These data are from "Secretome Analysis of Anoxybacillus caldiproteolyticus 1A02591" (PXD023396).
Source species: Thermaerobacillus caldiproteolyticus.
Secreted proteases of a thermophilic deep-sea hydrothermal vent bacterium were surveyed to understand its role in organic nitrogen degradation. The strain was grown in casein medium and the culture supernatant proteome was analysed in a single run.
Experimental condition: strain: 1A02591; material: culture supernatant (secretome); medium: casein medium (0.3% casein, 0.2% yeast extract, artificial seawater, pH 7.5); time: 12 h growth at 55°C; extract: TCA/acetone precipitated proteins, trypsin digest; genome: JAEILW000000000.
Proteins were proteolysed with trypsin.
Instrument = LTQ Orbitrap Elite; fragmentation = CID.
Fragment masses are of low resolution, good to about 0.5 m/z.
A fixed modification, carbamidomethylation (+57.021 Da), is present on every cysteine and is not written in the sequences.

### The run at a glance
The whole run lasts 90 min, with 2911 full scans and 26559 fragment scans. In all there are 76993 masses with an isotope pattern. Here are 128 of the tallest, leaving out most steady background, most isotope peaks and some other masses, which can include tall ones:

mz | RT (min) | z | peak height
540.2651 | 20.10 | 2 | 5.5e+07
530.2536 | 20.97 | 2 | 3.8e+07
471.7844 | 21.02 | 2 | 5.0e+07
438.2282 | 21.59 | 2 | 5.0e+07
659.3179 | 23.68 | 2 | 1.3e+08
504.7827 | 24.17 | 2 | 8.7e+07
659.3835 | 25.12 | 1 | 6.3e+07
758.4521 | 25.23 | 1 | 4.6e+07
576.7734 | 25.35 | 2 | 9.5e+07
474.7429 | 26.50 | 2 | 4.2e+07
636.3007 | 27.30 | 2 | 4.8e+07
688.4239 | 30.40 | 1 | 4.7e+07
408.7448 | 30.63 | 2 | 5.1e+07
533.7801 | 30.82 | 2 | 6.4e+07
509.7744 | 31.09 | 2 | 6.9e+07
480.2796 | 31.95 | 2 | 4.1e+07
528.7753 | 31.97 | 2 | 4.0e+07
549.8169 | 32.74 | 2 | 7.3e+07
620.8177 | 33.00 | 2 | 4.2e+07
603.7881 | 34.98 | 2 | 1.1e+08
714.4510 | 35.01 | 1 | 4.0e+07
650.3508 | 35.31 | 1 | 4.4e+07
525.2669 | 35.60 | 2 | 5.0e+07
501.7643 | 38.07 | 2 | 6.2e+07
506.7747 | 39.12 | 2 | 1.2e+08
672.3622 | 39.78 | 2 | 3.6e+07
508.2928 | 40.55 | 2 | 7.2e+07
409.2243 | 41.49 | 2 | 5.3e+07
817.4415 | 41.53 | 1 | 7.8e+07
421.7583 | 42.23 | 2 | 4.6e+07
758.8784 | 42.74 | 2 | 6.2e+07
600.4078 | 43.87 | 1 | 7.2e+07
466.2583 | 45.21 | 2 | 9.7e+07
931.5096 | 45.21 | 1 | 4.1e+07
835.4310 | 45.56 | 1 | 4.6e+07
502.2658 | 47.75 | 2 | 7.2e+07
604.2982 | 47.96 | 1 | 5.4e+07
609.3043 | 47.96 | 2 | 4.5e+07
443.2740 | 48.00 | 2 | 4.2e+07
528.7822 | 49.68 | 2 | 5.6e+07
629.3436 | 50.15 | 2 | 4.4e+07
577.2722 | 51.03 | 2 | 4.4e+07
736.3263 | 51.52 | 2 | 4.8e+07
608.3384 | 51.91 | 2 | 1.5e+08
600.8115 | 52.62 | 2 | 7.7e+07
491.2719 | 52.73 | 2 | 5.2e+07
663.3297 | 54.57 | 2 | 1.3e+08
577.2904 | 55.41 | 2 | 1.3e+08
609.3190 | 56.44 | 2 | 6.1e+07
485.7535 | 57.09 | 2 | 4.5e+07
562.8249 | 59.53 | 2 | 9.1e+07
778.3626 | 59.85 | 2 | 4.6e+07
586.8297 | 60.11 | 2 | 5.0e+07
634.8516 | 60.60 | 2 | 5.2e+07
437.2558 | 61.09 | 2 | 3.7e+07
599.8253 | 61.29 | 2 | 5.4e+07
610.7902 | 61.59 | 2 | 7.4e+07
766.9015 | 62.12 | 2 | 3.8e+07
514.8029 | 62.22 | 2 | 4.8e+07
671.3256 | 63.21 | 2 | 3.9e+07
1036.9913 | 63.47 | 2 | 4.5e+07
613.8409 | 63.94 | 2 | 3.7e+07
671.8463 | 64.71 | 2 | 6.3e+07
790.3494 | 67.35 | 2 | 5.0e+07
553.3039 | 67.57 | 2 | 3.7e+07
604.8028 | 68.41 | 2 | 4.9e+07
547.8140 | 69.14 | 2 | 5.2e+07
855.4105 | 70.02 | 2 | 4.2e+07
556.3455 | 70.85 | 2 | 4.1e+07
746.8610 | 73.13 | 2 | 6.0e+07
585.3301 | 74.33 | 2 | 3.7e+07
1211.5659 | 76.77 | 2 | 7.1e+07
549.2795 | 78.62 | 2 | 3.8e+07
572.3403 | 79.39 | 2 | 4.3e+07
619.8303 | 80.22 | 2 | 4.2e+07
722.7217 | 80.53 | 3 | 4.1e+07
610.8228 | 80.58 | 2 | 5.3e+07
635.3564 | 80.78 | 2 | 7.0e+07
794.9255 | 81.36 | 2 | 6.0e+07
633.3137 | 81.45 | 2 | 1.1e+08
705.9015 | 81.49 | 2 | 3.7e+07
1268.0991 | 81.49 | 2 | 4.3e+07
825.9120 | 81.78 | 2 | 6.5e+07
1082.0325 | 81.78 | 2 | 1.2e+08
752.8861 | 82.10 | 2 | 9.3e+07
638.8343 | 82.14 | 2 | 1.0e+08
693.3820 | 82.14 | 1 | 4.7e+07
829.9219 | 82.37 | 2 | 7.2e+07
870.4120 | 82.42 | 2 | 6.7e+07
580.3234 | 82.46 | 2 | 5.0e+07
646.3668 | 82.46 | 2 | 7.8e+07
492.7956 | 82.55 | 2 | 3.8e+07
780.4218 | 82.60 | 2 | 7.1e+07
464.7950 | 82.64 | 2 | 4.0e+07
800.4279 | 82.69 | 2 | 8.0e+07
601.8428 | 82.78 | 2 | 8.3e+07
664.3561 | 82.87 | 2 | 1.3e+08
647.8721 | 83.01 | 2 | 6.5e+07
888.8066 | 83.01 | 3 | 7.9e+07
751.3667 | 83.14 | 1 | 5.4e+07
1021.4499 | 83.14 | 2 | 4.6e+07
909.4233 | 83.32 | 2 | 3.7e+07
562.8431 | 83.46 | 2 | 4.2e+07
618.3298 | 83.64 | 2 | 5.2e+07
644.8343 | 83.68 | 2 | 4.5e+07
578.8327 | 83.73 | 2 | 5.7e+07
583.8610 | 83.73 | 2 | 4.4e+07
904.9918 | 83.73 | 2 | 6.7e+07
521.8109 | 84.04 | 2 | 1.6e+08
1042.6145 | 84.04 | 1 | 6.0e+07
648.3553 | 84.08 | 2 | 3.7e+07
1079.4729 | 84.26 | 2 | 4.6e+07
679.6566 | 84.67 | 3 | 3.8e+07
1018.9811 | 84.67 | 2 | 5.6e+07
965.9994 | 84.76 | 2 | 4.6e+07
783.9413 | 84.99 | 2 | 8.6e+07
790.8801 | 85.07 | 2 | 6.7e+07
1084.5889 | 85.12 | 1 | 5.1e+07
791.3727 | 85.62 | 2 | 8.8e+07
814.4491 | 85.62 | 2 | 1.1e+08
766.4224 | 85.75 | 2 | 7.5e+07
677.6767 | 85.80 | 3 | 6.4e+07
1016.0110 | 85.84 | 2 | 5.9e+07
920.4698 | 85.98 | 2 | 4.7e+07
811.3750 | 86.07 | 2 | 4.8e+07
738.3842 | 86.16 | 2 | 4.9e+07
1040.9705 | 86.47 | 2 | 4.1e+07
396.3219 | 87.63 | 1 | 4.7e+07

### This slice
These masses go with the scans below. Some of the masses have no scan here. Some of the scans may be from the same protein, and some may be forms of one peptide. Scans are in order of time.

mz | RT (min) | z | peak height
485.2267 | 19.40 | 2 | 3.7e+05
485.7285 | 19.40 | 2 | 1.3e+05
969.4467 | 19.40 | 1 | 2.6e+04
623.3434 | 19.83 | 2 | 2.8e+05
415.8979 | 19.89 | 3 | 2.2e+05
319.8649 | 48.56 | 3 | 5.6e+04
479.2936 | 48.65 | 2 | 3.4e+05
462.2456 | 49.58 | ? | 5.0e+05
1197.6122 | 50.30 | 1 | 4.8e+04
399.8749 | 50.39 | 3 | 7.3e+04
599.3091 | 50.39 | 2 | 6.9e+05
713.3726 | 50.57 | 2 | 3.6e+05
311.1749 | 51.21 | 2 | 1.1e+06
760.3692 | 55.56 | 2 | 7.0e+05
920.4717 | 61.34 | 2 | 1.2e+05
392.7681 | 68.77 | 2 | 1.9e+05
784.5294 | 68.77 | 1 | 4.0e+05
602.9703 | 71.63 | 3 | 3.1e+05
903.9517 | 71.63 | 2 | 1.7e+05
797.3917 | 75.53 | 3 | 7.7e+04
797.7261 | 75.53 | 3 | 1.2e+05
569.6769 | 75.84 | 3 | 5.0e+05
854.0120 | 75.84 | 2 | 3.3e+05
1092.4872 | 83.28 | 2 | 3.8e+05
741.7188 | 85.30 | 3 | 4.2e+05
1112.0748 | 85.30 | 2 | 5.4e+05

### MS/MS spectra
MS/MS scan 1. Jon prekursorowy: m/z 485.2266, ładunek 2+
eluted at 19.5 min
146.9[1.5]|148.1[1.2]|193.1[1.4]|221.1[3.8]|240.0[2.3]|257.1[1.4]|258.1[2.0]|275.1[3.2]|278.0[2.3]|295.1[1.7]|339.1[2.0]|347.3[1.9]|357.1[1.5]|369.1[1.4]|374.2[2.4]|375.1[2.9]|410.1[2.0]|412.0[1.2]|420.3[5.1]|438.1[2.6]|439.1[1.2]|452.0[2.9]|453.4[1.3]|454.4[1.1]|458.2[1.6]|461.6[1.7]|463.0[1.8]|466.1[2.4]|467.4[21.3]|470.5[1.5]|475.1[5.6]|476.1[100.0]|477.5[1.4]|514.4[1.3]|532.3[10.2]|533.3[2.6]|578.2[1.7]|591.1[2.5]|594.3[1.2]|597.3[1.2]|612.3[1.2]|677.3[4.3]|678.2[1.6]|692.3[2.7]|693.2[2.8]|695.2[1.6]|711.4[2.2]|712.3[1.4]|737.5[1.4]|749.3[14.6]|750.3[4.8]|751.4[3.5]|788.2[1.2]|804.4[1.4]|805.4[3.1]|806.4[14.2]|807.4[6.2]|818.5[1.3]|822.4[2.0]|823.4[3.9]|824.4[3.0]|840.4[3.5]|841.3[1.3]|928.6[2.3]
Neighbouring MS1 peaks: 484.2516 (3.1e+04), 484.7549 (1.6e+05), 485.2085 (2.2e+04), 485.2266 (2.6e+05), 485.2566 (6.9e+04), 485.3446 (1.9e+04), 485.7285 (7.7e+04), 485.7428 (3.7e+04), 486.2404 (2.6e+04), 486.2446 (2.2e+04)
Putative peptide: YGGCGTVQK, 99%
Source protein: Uncharacterized protein YneR (HNR31_002260, A0A7V9Z7G1, Thermaerobacillus caldiproteolyticus)
Fragment assignments:
221.1  b2+
258.1  y2-NH3+
275.1  y2+
278.0  b3+
374.2  y3+
375.1  y7++
410.1  a4+
438.1  b4+
476.1  prec-H2O++
532.3  y5+
533.3  y5+ 13C
677.3  b7-H2O+
678.2  b7-H2O+ 13C
692.3  y6+
749.3  y7+
750.3  y7+ 13C
805.4  b8-H2O+
806.4  y8+
807.4  y8+ 13C
823.4  b8+

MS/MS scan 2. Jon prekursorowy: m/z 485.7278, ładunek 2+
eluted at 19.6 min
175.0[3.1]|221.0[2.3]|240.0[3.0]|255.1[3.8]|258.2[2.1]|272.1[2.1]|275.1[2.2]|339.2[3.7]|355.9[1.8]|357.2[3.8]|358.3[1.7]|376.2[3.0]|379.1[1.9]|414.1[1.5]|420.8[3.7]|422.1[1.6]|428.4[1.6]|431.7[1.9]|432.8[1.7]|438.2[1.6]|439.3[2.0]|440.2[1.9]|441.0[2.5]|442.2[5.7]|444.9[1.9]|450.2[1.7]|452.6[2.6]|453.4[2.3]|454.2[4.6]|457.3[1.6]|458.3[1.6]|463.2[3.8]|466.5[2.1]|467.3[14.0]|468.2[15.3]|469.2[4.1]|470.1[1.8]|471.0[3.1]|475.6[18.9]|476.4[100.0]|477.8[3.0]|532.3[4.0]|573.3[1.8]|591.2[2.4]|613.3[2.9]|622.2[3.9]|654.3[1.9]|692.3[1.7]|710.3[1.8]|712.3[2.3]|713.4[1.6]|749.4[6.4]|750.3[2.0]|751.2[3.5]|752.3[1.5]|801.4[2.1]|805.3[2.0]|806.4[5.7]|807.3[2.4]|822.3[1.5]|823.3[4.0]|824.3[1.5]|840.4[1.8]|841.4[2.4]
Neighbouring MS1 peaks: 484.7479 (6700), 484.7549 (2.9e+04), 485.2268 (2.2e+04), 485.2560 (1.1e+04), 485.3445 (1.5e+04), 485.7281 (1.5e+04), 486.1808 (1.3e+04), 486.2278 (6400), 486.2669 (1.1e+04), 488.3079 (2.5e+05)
Putative peptide: YGGCGTVQK picked at isotope +1, 99%
Source protein: Uncharacterized protein YneR (HNR31_002260, A0A7V9Z7G1, Thermaerobacillus caldiproteolyticus)
Fragment assignments:
275.1  y2+
357.2  y3-NH3+
467.3  a5+
476.4  prec-H2O++
532.3  y5+
749.4  y7+
750.3  y7+ 13C
805.3  b8-H2O+
823.3  b8+
824.3  b8+ 13C

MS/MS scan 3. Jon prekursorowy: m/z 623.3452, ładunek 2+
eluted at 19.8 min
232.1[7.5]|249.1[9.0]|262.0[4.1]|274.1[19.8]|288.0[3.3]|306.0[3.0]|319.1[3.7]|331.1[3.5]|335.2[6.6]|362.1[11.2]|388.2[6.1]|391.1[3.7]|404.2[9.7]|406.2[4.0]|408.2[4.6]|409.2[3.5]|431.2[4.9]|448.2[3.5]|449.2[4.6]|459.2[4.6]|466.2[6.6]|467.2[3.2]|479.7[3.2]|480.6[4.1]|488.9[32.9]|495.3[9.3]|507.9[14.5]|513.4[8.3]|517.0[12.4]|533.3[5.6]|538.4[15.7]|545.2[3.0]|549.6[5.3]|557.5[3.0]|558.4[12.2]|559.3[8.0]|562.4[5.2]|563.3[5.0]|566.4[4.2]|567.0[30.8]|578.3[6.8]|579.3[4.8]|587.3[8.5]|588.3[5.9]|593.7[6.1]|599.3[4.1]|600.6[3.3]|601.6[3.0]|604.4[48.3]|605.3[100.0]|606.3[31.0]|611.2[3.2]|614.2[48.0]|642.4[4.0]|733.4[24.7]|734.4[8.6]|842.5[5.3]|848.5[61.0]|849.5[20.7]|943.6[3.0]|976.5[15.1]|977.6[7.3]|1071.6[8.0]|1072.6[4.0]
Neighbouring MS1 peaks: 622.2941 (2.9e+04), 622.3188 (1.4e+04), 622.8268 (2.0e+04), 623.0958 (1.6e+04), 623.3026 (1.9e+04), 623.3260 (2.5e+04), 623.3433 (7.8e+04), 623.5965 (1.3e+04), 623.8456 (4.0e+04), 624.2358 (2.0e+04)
Putative peptide: IGVKDEAETKR, 99%
Source protein: Alanine racemase (HNR31_003154, A0A7V9Z9C5, Thermaerobacillus caldiproteolyticus)
Fragment assignments:
404.2  y3+
488.9  y8++
495.3  b5-H2O+
513.4  b5+
533.3  y4+
538.4  y9++
567.0  y10++
587.3  y5-NH3+
604.4  y5+
614.2  prec-H2O++
642.4  b6+
733.4  y6+
734.4  y6+ 13C
842.5  b8+
848.5  y7+
849.5  y7+ 13C
943.6  b9+
976.5  y8+
977.6  y8+ 13C
1071.6  b10+
1072.6  b10+ 13C

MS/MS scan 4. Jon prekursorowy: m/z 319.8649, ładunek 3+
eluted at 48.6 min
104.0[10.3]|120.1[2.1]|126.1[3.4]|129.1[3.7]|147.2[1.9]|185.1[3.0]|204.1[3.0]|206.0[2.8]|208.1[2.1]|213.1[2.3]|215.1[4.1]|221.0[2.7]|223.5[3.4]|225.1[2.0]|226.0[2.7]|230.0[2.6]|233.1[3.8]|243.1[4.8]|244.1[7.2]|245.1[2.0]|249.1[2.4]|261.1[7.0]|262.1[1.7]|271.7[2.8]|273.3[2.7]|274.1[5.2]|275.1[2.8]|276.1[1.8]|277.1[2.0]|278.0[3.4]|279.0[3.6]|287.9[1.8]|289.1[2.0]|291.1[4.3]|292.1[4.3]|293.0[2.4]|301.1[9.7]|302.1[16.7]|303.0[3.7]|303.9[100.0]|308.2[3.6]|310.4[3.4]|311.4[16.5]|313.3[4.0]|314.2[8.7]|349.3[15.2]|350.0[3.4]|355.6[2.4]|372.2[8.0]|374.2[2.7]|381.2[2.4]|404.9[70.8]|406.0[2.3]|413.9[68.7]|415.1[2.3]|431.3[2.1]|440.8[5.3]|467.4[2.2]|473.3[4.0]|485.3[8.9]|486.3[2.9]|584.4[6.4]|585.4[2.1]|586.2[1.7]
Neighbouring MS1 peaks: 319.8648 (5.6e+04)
Putative peptide: MEIVIKPK, 99%
Source protein: Uncharacterized protein YneR (HNR31_002260, A0A7V9Z7G1, Thermaerobacillus caldiproteolyticus)
Fragment assignments:
104.0  immonium M
244.1  y2+
261.1  b2+
314.2  prec-H2O+++
349.3  y6++
372.2  y3+
374.2  b3+
404.9  y7-H2O++
413.9  y7++
473.3  b4+
485.3  y4+
486.3  y4+ 13C
584.4  y5+
585.4  y5+ 13C

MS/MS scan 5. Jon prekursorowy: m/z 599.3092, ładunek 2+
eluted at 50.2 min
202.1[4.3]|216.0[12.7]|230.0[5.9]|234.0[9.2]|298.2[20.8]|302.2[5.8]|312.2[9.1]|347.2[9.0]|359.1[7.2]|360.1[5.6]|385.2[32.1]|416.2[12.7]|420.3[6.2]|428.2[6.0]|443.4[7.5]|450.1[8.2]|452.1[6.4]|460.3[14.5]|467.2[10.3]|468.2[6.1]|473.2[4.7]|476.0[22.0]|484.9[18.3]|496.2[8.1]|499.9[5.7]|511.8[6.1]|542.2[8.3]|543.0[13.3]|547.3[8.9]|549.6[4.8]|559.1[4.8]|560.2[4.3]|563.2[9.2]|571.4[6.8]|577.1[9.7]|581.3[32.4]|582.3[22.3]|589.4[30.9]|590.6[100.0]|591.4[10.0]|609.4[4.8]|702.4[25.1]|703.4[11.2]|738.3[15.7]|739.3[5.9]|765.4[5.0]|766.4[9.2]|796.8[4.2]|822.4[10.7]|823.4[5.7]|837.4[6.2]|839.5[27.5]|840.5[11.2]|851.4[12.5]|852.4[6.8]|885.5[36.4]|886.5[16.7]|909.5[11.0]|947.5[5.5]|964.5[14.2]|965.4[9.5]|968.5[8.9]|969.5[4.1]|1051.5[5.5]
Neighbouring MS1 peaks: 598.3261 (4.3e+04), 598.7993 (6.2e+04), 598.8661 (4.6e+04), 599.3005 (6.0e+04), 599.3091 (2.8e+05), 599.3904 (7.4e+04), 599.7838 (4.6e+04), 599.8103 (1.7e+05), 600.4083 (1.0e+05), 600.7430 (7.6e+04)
Putative peptide: NDEHLEILSK, 99%
Source protein: Mannitol-specific phosphotransferase enzyme IIA component (HNR31_002913, A0A7V9Z8X9, Thermaerobacillus caldiproteolyticus)
Fragment assignments:
202.1  a2+
230.0  b2+
234.0  y2+
347.2  y3+
359.1  b3+
420.3  y7++
460.3  y4+
476.0  y8-H2O++
484.9  y8++
496.2  b4+
542.2  y9++
571.4  y5-H2O+
581.3  a5+
589.4  y5+
590.6  prec-H2O++
609.4  b5+
702.4  y6+
703.4  y6+ 13C
738.3  b6+
739.3  b6+ 13C
839.5  y7+
840.5  y7+ 13C
851.4  b7+
852.4  b7+ 13C
947.5  b8-NH3+
964.5  b8+
965.4  b8+ 13C
968.5  y8+
969.5  y8+ 13C
1051.5  b9+

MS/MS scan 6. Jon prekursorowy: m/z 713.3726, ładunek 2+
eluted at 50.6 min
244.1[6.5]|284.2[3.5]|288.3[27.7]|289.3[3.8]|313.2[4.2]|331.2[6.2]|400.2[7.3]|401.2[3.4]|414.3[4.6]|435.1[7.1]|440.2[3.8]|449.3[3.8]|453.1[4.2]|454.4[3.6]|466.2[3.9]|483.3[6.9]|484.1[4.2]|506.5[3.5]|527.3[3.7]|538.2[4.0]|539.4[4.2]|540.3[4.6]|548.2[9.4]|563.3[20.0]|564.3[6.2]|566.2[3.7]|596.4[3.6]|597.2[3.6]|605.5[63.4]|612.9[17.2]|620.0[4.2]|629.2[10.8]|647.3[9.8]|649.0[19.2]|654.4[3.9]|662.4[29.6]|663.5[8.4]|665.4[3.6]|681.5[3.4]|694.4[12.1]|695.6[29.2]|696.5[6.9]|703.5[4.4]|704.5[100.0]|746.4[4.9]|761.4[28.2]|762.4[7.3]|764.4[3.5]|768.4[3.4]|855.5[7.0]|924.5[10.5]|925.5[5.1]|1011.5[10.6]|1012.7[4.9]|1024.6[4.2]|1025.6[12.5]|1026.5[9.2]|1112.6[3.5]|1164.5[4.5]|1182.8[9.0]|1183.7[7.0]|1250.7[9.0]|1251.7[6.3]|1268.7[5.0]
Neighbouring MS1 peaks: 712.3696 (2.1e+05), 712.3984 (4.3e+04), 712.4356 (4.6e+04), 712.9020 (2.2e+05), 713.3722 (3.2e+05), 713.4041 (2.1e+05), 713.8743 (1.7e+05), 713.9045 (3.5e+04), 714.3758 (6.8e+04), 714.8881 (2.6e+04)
Putative peptide: ESPTSYVVYRPK, 99%
Source protein: 6-carboxy-5,6,7,8-tetrahydropterin synthase (HNR31_001006, A0A7W0BX64, Thermaerobacillus caldiproteolyticus)
Fragment assignments:
244.1  y2+
400.2  y3+
563.3  y4+
564.3  y4+ 13C
605.5  y10++
647.3  b6-H2O+
649.0  y11++
662.4  y5+
663.5  y5+ 13C
665.4  b6+
704.5  prec-H2O++
746.4  b7-H2O+
761.4  y6+
762.4  y6+ 13C
764.4  b7+
924.5  y7+
925.5  y7+ 13C
1011.5  y8+
1112.6  y9+
1164.5  b10-H2O+

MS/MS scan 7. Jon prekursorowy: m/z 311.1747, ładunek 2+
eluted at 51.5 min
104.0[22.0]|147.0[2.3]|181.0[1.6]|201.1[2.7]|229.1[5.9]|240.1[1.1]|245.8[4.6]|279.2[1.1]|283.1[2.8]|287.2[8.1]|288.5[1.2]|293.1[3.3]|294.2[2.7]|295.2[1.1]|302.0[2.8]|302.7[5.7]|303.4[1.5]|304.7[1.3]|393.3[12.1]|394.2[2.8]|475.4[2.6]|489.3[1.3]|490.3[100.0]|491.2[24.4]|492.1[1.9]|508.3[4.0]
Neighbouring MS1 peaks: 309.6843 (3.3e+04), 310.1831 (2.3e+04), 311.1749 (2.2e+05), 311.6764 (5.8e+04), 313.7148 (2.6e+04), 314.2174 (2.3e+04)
Putative peptide: no confident match

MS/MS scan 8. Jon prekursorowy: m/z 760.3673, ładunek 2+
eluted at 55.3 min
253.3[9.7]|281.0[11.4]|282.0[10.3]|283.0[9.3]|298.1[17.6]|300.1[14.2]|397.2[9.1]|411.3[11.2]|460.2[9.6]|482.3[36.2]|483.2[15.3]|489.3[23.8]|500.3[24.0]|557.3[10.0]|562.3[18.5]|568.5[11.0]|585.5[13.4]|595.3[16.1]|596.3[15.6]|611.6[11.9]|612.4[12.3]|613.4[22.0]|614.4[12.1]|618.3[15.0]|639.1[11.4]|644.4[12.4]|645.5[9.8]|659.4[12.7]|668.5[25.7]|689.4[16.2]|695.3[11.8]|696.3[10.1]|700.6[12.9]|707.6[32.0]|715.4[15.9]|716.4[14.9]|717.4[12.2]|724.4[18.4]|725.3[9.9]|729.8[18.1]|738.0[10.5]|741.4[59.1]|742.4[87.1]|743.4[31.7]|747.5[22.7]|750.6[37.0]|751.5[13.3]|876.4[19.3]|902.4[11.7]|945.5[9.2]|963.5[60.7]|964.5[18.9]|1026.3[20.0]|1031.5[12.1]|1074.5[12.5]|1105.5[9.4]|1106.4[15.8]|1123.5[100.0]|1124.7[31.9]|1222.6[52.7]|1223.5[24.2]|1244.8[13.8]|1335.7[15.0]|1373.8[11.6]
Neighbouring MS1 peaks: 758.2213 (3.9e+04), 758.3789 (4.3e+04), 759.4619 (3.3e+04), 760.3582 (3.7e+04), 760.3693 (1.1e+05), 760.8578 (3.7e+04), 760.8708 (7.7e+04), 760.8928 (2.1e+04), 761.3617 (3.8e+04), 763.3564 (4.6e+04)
Putative peptide: IAIVCSEEENVEK, 99%
Source protein: Mannitol-specific phosphotransferase enzyme IIA component (HNR31_002913, A0A7V9Z8X9, Thermaerobacillus caldiproteolyticus)
Fragment assignments:
397.2  b4+
482.3  y8++
489.3  y4+
557.3  b5+
562.3  y9++
618.3  y5+
644.4  b6+
668.5  y11++
747.5  y6+
876.4  y7+
902.4  b8+
963.5  y8+
964.5  y8+ 13C
1031.5  b9+
1105.5  y9-H2O+
1106.4  y9-NH3+
1123.5  y9+
1222.6  y10+
1223.5  y10+ 13C
1244.8  b11+
1335.7  y11+
1373.8  b12+

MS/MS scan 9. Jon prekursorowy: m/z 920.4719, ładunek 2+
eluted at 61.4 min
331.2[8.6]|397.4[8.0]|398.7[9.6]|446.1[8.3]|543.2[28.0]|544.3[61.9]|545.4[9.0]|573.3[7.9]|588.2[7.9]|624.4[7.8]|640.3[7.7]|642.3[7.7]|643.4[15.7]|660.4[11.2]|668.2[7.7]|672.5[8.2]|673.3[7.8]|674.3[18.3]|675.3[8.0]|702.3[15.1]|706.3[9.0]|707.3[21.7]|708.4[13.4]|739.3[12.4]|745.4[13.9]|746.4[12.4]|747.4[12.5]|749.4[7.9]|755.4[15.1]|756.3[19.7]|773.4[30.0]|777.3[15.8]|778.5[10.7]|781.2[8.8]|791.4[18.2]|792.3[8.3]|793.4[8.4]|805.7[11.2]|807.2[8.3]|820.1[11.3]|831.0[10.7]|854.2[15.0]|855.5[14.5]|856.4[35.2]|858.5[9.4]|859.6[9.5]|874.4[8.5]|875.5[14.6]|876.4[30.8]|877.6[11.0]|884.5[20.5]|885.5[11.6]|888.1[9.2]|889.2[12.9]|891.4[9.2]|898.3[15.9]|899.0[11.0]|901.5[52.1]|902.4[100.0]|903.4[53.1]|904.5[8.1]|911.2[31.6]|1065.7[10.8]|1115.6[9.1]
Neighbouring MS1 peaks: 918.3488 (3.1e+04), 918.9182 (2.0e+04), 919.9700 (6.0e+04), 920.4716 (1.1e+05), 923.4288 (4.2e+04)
Putative peptide: no reliable match

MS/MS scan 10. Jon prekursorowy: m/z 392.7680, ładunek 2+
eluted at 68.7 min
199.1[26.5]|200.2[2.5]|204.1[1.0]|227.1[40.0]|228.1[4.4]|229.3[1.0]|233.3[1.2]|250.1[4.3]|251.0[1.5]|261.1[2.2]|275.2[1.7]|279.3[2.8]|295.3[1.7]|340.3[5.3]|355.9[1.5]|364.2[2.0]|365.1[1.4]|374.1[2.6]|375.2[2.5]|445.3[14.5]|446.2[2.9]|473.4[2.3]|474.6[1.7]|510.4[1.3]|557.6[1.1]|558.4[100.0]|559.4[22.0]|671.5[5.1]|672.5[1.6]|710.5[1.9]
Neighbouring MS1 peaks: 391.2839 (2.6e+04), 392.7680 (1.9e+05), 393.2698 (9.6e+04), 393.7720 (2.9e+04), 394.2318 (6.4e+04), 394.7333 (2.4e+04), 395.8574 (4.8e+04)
Putative peptide: ILIGIAGK, 99%
Source protein: Mannitol-specific phosphotransferase enzyme IIA component (HNR31_002913, A0A7V9Z8X9, Thermaerobacillus caldiproteolyticus)
Fragment assignments:
199.1  a2+
204.1  y2+
227.1  b2+
275.2  y3+
340.3  b3+
445.3  y5+
446.2  y5+ 13C
510.4  b5+
558.4  y6+
559.4  y6+ 13C
671.5  y7+
672.5  y7+ 13C

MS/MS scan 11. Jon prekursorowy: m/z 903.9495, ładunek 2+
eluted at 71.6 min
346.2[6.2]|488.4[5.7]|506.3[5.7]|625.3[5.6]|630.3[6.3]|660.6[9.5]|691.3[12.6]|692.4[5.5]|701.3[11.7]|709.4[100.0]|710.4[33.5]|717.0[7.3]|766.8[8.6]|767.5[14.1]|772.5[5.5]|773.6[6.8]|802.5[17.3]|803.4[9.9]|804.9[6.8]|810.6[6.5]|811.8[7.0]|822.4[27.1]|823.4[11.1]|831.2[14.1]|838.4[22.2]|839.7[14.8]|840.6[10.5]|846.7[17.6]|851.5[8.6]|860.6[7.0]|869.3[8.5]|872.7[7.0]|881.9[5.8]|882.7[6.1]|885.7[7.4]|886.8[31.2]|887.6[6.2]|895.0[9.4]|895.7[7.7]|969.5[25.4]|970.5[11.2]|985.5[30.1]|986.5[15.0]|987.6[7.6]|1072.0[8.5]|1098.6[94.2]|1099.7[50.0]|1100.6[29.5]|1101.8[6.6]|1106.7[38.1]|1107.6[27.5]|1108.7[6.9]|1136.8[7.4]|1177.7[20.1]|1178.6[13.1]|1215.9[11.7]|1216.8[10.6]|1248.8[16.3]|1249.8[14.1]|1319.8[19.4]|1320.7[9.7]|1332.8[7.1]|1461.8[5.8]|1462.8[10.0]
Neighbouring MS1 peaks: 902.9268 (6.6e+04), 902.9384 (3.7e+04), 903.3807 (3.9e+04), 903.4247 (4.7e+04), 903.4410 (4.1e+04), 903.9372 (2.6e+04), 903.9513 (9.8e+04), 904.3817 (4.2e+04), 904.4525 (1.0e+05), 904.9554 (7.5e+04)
Putative peptide: DMQIAAAHFIPHEAAGK, 99%
Source protein: 6-carboxy-5,6,7,8-tetrahydropterin synthase (HNR31_001006, A0A7W0BX64, Thermaerobacillus caldiproteolyticus)
Fragment assignments:
346.2  y4+
488.4  b4+
630.3  b6+
660.6  y13++
691.3  y7-H2O+
701.3  b7+
709.4  y7+
710.4  y7+ 13C
717.0  y14++
802.5  b15++
822.4  y8+
823.4  y8+ 13C
831.2  b16++
838.4  b8+
846.7  y16++
895.0  prec-H2O++
969.5  y9+
970.5  y9+ 13C
985.5  b9+
986.5  b9+ 13C
1098.6  b10+
1099.7  b10+ 13C
1106.7  y10+
1107.6  y10+ 13C
1177.7  y11+ or b11-H2O+
1248.8  y12+
1249.8  y12+ 13C
1319.8  y13+
1320.7  y13+ 13C
1332.8  b12+
1461.8  b13+

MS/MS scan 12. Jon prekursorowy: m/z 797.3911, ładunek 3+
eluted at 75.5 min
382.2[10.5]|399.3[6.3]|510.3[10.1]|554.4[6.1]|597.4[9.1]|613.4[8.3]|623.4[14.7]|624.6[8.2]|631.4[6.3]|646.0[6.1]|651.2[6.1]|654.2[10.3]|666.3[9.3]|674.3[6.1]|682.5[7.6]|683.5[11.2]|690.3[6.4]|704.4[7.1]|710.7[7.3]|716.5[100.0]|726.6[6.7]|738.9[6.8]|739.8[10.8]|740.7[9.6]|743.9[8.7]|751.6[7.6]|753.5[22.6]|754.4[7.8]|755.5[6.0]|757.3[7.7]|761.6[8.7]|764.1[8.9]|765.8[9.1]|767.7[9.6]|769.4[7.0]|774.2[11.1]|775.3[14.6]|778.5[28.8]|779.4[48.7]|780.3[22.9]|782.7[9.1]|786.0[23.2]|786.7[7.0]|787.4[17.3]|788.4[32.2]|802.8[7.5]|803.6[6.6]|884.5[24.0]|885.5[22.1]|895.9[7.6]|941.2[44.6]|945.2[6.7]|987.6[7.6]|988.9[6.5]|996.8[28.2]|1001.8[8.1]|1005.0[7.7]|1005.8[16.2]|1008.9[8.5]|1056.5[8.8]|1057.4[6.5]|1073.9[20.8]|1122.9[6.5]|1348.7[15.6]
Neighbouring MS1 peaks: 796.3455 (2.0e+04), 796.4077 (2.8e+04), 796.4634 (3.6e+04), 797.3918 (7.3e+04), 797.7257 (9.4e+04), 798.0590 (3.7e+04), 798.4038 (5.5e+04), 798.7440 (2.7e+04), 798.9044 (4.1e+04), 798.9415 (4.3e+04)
Putative peptide: MIHQIYPQVSHDFQYELNK, 99%
Source protein: 6-carboxy-5,6,7,8-tetrahydropterin synthase (HNR31_001006, A0A7W0BX64, Thermaerobacillus caldiproteolyticus)
Fragment assignments:
382.2  b3+
510.3  b4+
597.4  y9++
623.4  b5+
666.3  y5+
690.3  y11++
716.5  b12-H2O++ or y17+++
769.4  b6-NH3+
802.8  y13++
884.5  y14++
941.2  y15++
1005.0  y16++
1008.9  b16++
1056.5  y8+
1057.4  y8+ 13C
1073.9  y17++

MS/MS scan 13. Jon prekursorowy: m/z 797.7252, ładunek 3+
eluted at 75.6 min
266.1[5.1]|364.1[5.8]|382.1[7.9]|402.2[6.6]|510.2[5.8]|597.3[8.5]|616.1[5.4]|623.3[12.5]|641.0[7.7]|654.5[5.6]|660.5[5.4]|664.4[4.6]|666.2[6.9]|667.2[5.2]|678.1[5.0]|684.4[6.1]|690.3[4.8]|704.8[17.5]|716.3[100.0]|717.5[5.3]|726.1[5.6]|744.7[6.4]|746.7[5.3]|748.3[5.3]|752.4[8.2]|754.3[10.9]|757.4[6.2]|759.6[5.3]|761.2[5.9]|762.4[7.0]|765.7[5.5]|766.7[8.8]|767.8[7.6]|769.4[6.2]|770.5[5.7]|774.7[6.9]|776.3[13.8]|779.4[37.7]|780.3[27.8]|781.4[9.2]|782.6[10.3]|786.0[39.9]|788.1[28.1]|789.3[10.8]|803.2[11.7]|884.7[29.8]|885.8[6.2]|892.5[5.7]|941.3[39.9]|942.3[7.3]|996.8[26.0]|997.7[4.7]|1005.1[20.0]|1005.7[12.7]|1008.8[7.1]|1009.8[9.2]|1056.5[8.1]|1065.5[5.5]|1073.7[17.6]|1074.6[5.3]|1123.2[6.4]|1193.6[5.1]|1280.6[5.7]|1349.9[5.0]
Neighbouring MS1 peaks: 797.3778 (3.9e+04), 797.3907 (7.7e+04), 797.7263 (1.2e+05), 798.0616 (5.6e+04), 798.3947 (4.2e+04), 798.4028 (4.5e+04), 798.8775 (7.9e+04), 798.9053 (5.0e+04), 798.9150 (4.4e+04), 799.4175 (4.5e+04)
Putative peptide: MIHQIYPQVSHDFQYELNK picked at isotope +1, 99%
Source protein: 6-carboxy-5,6,7,8-tetrahydropterin synthase (HNR31_001006, A0A7W0BX64, Thermaerobacillus caldiproteolyticus)
Fragment assignments:
364.1  b3-H2O+
382.1  b3+
510.2  b4+
597.3  y9++
623.3  b5+
641.0  y10++
666.2  y5+
690.3  y11++
716.3  y17+++ or b12-H2O++
754.3  y12++
776.3  y6-H2O+
786.0  b6+
803.2  y13++
884.7  y14++
941.3  y7+
942.3  y7+ 13C
1005.1  y16++
1008.8  b16++
1056.5  y8+ or b17-H2O++
1065.5  b17++
1073.7  y17++
1193.6  y9+
1280.6  y10+

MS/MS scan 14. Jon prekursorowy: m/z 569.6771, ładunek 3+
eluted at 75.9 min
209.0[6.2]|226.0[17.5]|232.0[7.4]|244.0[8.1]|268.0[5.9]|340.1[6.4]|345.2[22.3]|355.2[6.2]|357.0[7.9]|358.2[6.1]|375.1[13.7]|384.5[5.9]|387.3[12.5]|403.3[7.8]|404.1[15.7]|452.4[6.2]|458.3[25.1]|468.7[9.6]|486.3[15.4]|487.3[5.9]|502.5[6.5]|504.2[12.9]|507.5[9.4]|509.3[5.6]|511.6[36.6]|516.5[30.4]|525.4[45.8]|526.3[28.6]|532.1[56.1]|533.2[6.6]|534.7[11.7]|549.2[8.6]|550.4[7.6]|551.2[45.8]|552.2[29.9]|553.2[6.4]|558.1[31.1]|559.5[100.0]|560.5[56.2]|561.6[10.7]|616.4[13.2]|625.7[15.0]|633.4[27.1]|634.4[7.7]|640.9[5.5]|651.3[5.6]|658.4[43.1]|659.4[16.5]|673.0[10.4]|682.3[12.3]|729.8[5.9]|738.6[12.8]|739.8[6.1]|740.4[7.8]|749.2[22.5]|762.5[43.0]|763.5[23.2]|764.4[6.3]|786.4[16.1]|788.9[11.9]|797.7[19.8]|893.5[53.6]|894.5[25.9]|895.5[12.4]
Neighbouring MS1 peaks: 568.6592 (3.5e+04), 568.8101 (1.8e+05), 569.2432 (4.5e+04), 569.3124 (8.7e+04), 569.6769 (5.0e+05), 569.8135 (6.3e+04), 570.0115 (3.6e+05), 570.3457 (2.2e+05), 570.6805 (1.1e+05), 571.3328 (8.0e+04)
Putative peptide: LPEKVPVGTQVTLIGR, 99%
Source protein: Alanine racemase (HNR31_003154, A0A7V9Z9C5, Thermaerobacillus caldiproteolyticus)
Fragment assignments:
232.0  y2+
340.1  b3+
345.2  y3+
458.3  y4+
516.5  b10-H2O++
525.4  b10++
532.1  y15+++
559.5  y5+
616.4  b12-H2O++
625.7  b12++
658.4  y6+
659.4  y6+ 13C
673.0  b13-H2O++
738.6  b14++
749.2  y14++
786.4  y7+
797.7  y15++

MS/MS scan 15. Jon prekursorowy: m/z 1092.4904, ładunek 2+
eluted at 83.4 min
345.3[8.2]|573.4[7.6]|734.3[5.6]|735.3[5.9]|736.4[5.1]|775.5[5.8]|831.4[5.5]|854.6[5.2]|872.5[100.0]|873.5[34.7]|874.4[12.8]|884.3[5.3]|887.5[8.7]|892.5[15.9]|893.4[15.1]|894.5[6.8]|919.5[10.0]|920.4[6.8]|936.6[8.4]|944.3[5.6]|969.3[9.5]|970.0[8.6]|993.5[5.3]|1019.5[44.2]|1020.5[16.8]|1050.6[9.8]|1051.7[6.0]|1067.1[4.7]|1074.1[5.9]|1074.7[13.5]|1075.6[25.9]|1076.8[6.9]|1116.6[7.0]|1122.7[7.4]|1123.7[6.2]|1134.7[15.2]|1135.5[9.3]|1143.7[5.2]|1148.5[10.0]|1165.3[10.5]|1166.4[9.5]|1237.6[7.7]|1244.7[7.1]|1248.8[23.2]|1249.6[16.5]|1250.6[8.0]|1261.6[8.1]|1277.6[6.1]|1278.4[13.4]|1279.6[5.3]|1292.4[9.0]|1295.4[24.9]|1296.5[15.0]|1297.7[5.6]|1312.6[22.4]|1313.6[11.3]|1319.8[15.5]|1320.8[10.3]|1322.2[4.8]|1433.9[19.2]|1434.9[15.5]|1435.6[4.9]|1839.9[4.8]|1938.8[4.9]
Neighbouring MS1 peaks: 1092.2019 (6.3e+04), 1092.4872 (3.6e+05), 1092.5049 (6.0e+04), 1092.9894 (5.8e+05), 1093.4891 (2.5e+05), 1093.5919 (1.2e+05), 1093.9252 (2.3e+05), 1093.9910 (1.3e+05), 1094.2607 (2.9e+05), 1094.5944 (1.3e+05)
Putative peptide: DMFNNENANDFPTTEVVAR, 99%
Source protein: 6-carboxy-5,6,7,8-tetrahydropterin synthase (HNR31_001006, A0A7W0BX64, Thermaerobacillus caldiproteolyticus)
Fragment assignments:
345.3  y3+
573.4  y5+
734.3  b6-NH3+
775.5  y7+
854.6  y8-H2O+
872.5  y8+
873.5  y8+ 13C
919.5  b8-NH3+
920.4  b8-NH3+ 13C
936.6  b8+
1019.5  y9+
1020.5  y9+ 13C
1050.6  b9+
1051.7  b9+ 13C
1116.6  y10-H2O+
1134.7  y10+
1135.5  y10+ 13C
1148.5  b10-NH3+
1165.3  b10+
1166.4  b10+ 13C
1248.8  y11+
1295.4  b11-NH3+
1296.5  b11-NH3+ 13C
1312.6  b11+
1313.6  b11+ 13C
1319.8  y12+
1320.8  y12+ 13C
1433.9  y13+
1434.9  y13+ 13C
1839.9  b16+
1938.8  b17+

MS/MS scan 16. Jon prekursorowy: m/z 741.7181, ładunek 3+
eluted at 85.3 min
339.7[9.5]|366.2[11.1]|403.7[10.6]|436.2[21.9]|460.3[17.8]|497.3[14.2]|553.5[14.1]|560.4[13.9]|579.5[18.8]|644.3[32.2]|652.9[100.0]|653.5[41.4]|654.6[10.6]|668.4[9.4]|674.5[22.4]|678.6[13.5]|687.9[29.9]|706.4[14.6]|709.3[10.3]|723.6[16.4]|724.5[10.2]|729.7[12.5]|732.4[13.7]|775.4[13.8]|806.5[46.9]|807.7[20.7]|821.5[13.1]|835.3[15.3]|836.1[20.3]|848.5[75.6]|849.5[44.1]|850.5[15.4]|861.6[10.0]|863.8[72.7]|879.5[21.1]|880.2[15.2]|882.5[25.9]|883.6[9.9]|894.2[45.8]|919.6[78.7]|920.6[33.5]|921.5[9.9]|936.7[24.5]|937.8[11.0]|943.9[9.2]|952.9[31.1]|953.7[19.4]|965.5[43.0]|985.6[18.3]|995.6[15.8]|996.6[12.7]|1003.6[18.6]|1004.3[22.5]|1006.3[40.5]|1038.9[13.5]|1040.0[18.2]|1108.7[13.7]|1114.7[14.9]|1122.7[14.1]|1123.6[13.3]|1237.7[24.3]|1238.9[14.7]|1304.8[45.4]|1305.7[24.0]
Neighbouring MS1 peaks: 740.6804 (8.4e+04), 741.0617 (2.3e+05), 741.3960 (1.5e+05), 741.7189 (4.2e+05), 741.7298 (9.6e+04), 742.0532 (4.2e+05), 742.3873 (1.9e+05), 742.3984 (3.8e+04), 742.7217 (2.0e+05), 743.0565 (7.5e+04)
Putative peptide: HAGISIVQIPDGVDFGDGNIAK, 99%
Source protein: Mannitol-specific phosphotransferase enzyme IIA component (HNR31_002913, A0A7V9Z8X9, Thermaerobacillus caldiproteolyticus)
Fragment assignments:
579.5  b6+
644.3  b13++
652.9  y13++
674.5  y7+
678.6  b7+
806.5  b8+
821.5  y8+
861.6  b17++
879.5  y17++
919.6  b9+
920.6  b9+ 13C
936.7  y9+
937.8  y9+ 13C
1003.6  b20++
1304.8  y13+
1305.7  y13+ 13C

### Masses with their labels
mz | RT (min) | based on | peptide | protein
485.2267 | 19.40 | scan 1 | YGGCGTVQK | Uncharacterized protein YneR (A0A7V9Z7G1)
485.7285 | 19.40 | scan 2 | YGGCGTVQK picked at isotope +1 | Uncharacterized protein YneR (A0A7V9Z7G1)
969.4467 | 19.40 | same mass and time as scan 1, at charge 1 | YGGCGTVQK | Uncharacterized protein YneR (A0A7V9Z7G1)
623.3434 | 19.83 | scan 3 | IGVKDEAETKR | Alanine racemase (A0A7V9Z9C5)
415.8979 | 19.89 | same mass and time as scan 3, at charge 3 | IGVKDEAETKR | Alanine racemase (A0A7V9Z9C5)
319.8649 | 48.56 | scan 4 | MEIVIKPK | Uncharacterized protein YneR (A0A7V9Z7G1)
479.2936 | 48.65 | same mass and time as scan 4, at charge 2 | MEIVIKPK | Uncharacterized protein YneR (A0A7V9Z7G1)
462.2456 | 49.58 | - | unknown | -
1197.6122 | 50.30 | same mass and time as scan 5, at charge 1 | NDEHLEILSK | Mannitol-specific phosphotransferase enzyme IIA component (A0A7V9Z8X9)
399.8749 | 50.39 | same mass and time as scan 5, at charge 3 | NDEHLEILSK | Mannitol-specific phosphotransferase enzyme IIA component (A0A7V9Z8X9)
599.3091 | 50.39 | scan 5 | NDEHLEILSK | Mannitol-specific phosphotransferase enzyme IIA component (A0A7V9Z8X9)
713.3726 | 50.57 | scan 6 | ESPTSYVVYRPK | 6-carboxy-5,6,7,8-tetrahydropterin synthase (A0A7W0BX64)
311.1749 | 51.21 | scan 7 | unknown | -
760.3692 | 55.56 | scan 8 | IAIVCSEEENVEK | Mannitol-specific phosphotransferase enzyme IIA component (A0A7V9Z8X9)
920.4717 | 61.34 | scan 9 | unknown | -
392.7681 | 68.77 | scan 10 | ILIGIAGK | Mannitol-specific phosphotransferase enzyme IIA component (A0A7V9Z8X9)
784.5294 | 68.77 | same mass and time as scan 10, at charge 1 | ILIGIAGK | Mannitol-specific phosphotransferase enzyme IIA component (A0A7V9Z8X9)
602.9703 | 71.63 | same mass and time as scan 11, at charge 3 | DMQIAAAHFIPHEAAGK | 6-carboxy-5,6,7,8-tetrahydropterin synthase (A0A7W0BX64)
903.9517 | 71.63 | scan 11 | DMQIAAAHFIPHEAAGK | 6-carboxy-5,6,7,8-tetrahydropterin synthase (A0A7W0BX64)
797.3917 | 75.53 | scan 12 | MIHQIYPQVSHDFQYELNK | 6-carboxy-5,6,7,8-tetrahydropterin synthase (A0A7W0BX64)
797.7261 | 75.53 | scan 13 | MIHQIYPQVSHDFQYELNK picked at isotope +1 | 6-carboxy-5,6,7,8-tetrahydropterin synthase (A0A7W0BX64)
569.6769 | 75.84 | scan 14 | LPEKVPVGTQVTLIGR | Alanine racemase (A0A7V9Z9C5)
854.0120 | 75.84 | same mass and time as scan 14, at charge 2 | LPEKVPVGTQVTLIGR | Alanine racemase (A0A7V9Z9C5)
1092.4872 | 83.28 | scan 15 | DMFNNENANDFPTTEVVAR | 6-carboxy-5,6,7,8-tetrahydropterin synthase (A0A7W0BX64)
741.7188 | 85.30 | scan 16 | HAGISIVQIPDGVDFGDGNIAK | Mannitol-specific phosphotransferase enzyme IIA component (A0A7V9Z8X9)
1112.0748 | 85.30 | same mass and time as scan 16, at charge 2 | HAGISIVQIPDGVDFGDGNIAK | Mannitol-specific phosphotransferase enzyme IIA component (A0A7V9Z8X9)

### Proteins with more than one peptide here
- Scans 1, 2 and 4: 2 peptides of Uncharacterized protein YneR (HNR31_002260, A0A7V9Z7G1, Thermaerobacillus caldiproteolyticus). These scans cover residues 1-8 and 31-39 of its 95 residues.
- Scans 3 and 14: 2 peptides of Alanine racemase (HNR31_003154, A0A7V9Z9C5, Thermaerobacillus caldiproteolyticus). These scans cover residues 138-148 and 320-335 of its 389 residues.
- Scans 5, 8, 10 and 16: 4 peptides of Mannitol-specific phosphotransferase enzyme IIA component (HNR31_002913, A0A7V9Z8X9, Thermaerobacillus caldiproteolyticus). These scans cover residues 75-127 of its 145 residues.
- Scans 6, 11, 12, 13 and 15: 4 peptides of 6-carboxy-5,6,7,8-tetrahydropterin synthase (HNR31_001006, A0A7W0BX64, Thermaerobacillus caldiproteolyticus). These scans cover residues 1-36, 86-104 and 130-141 of its 145 residues.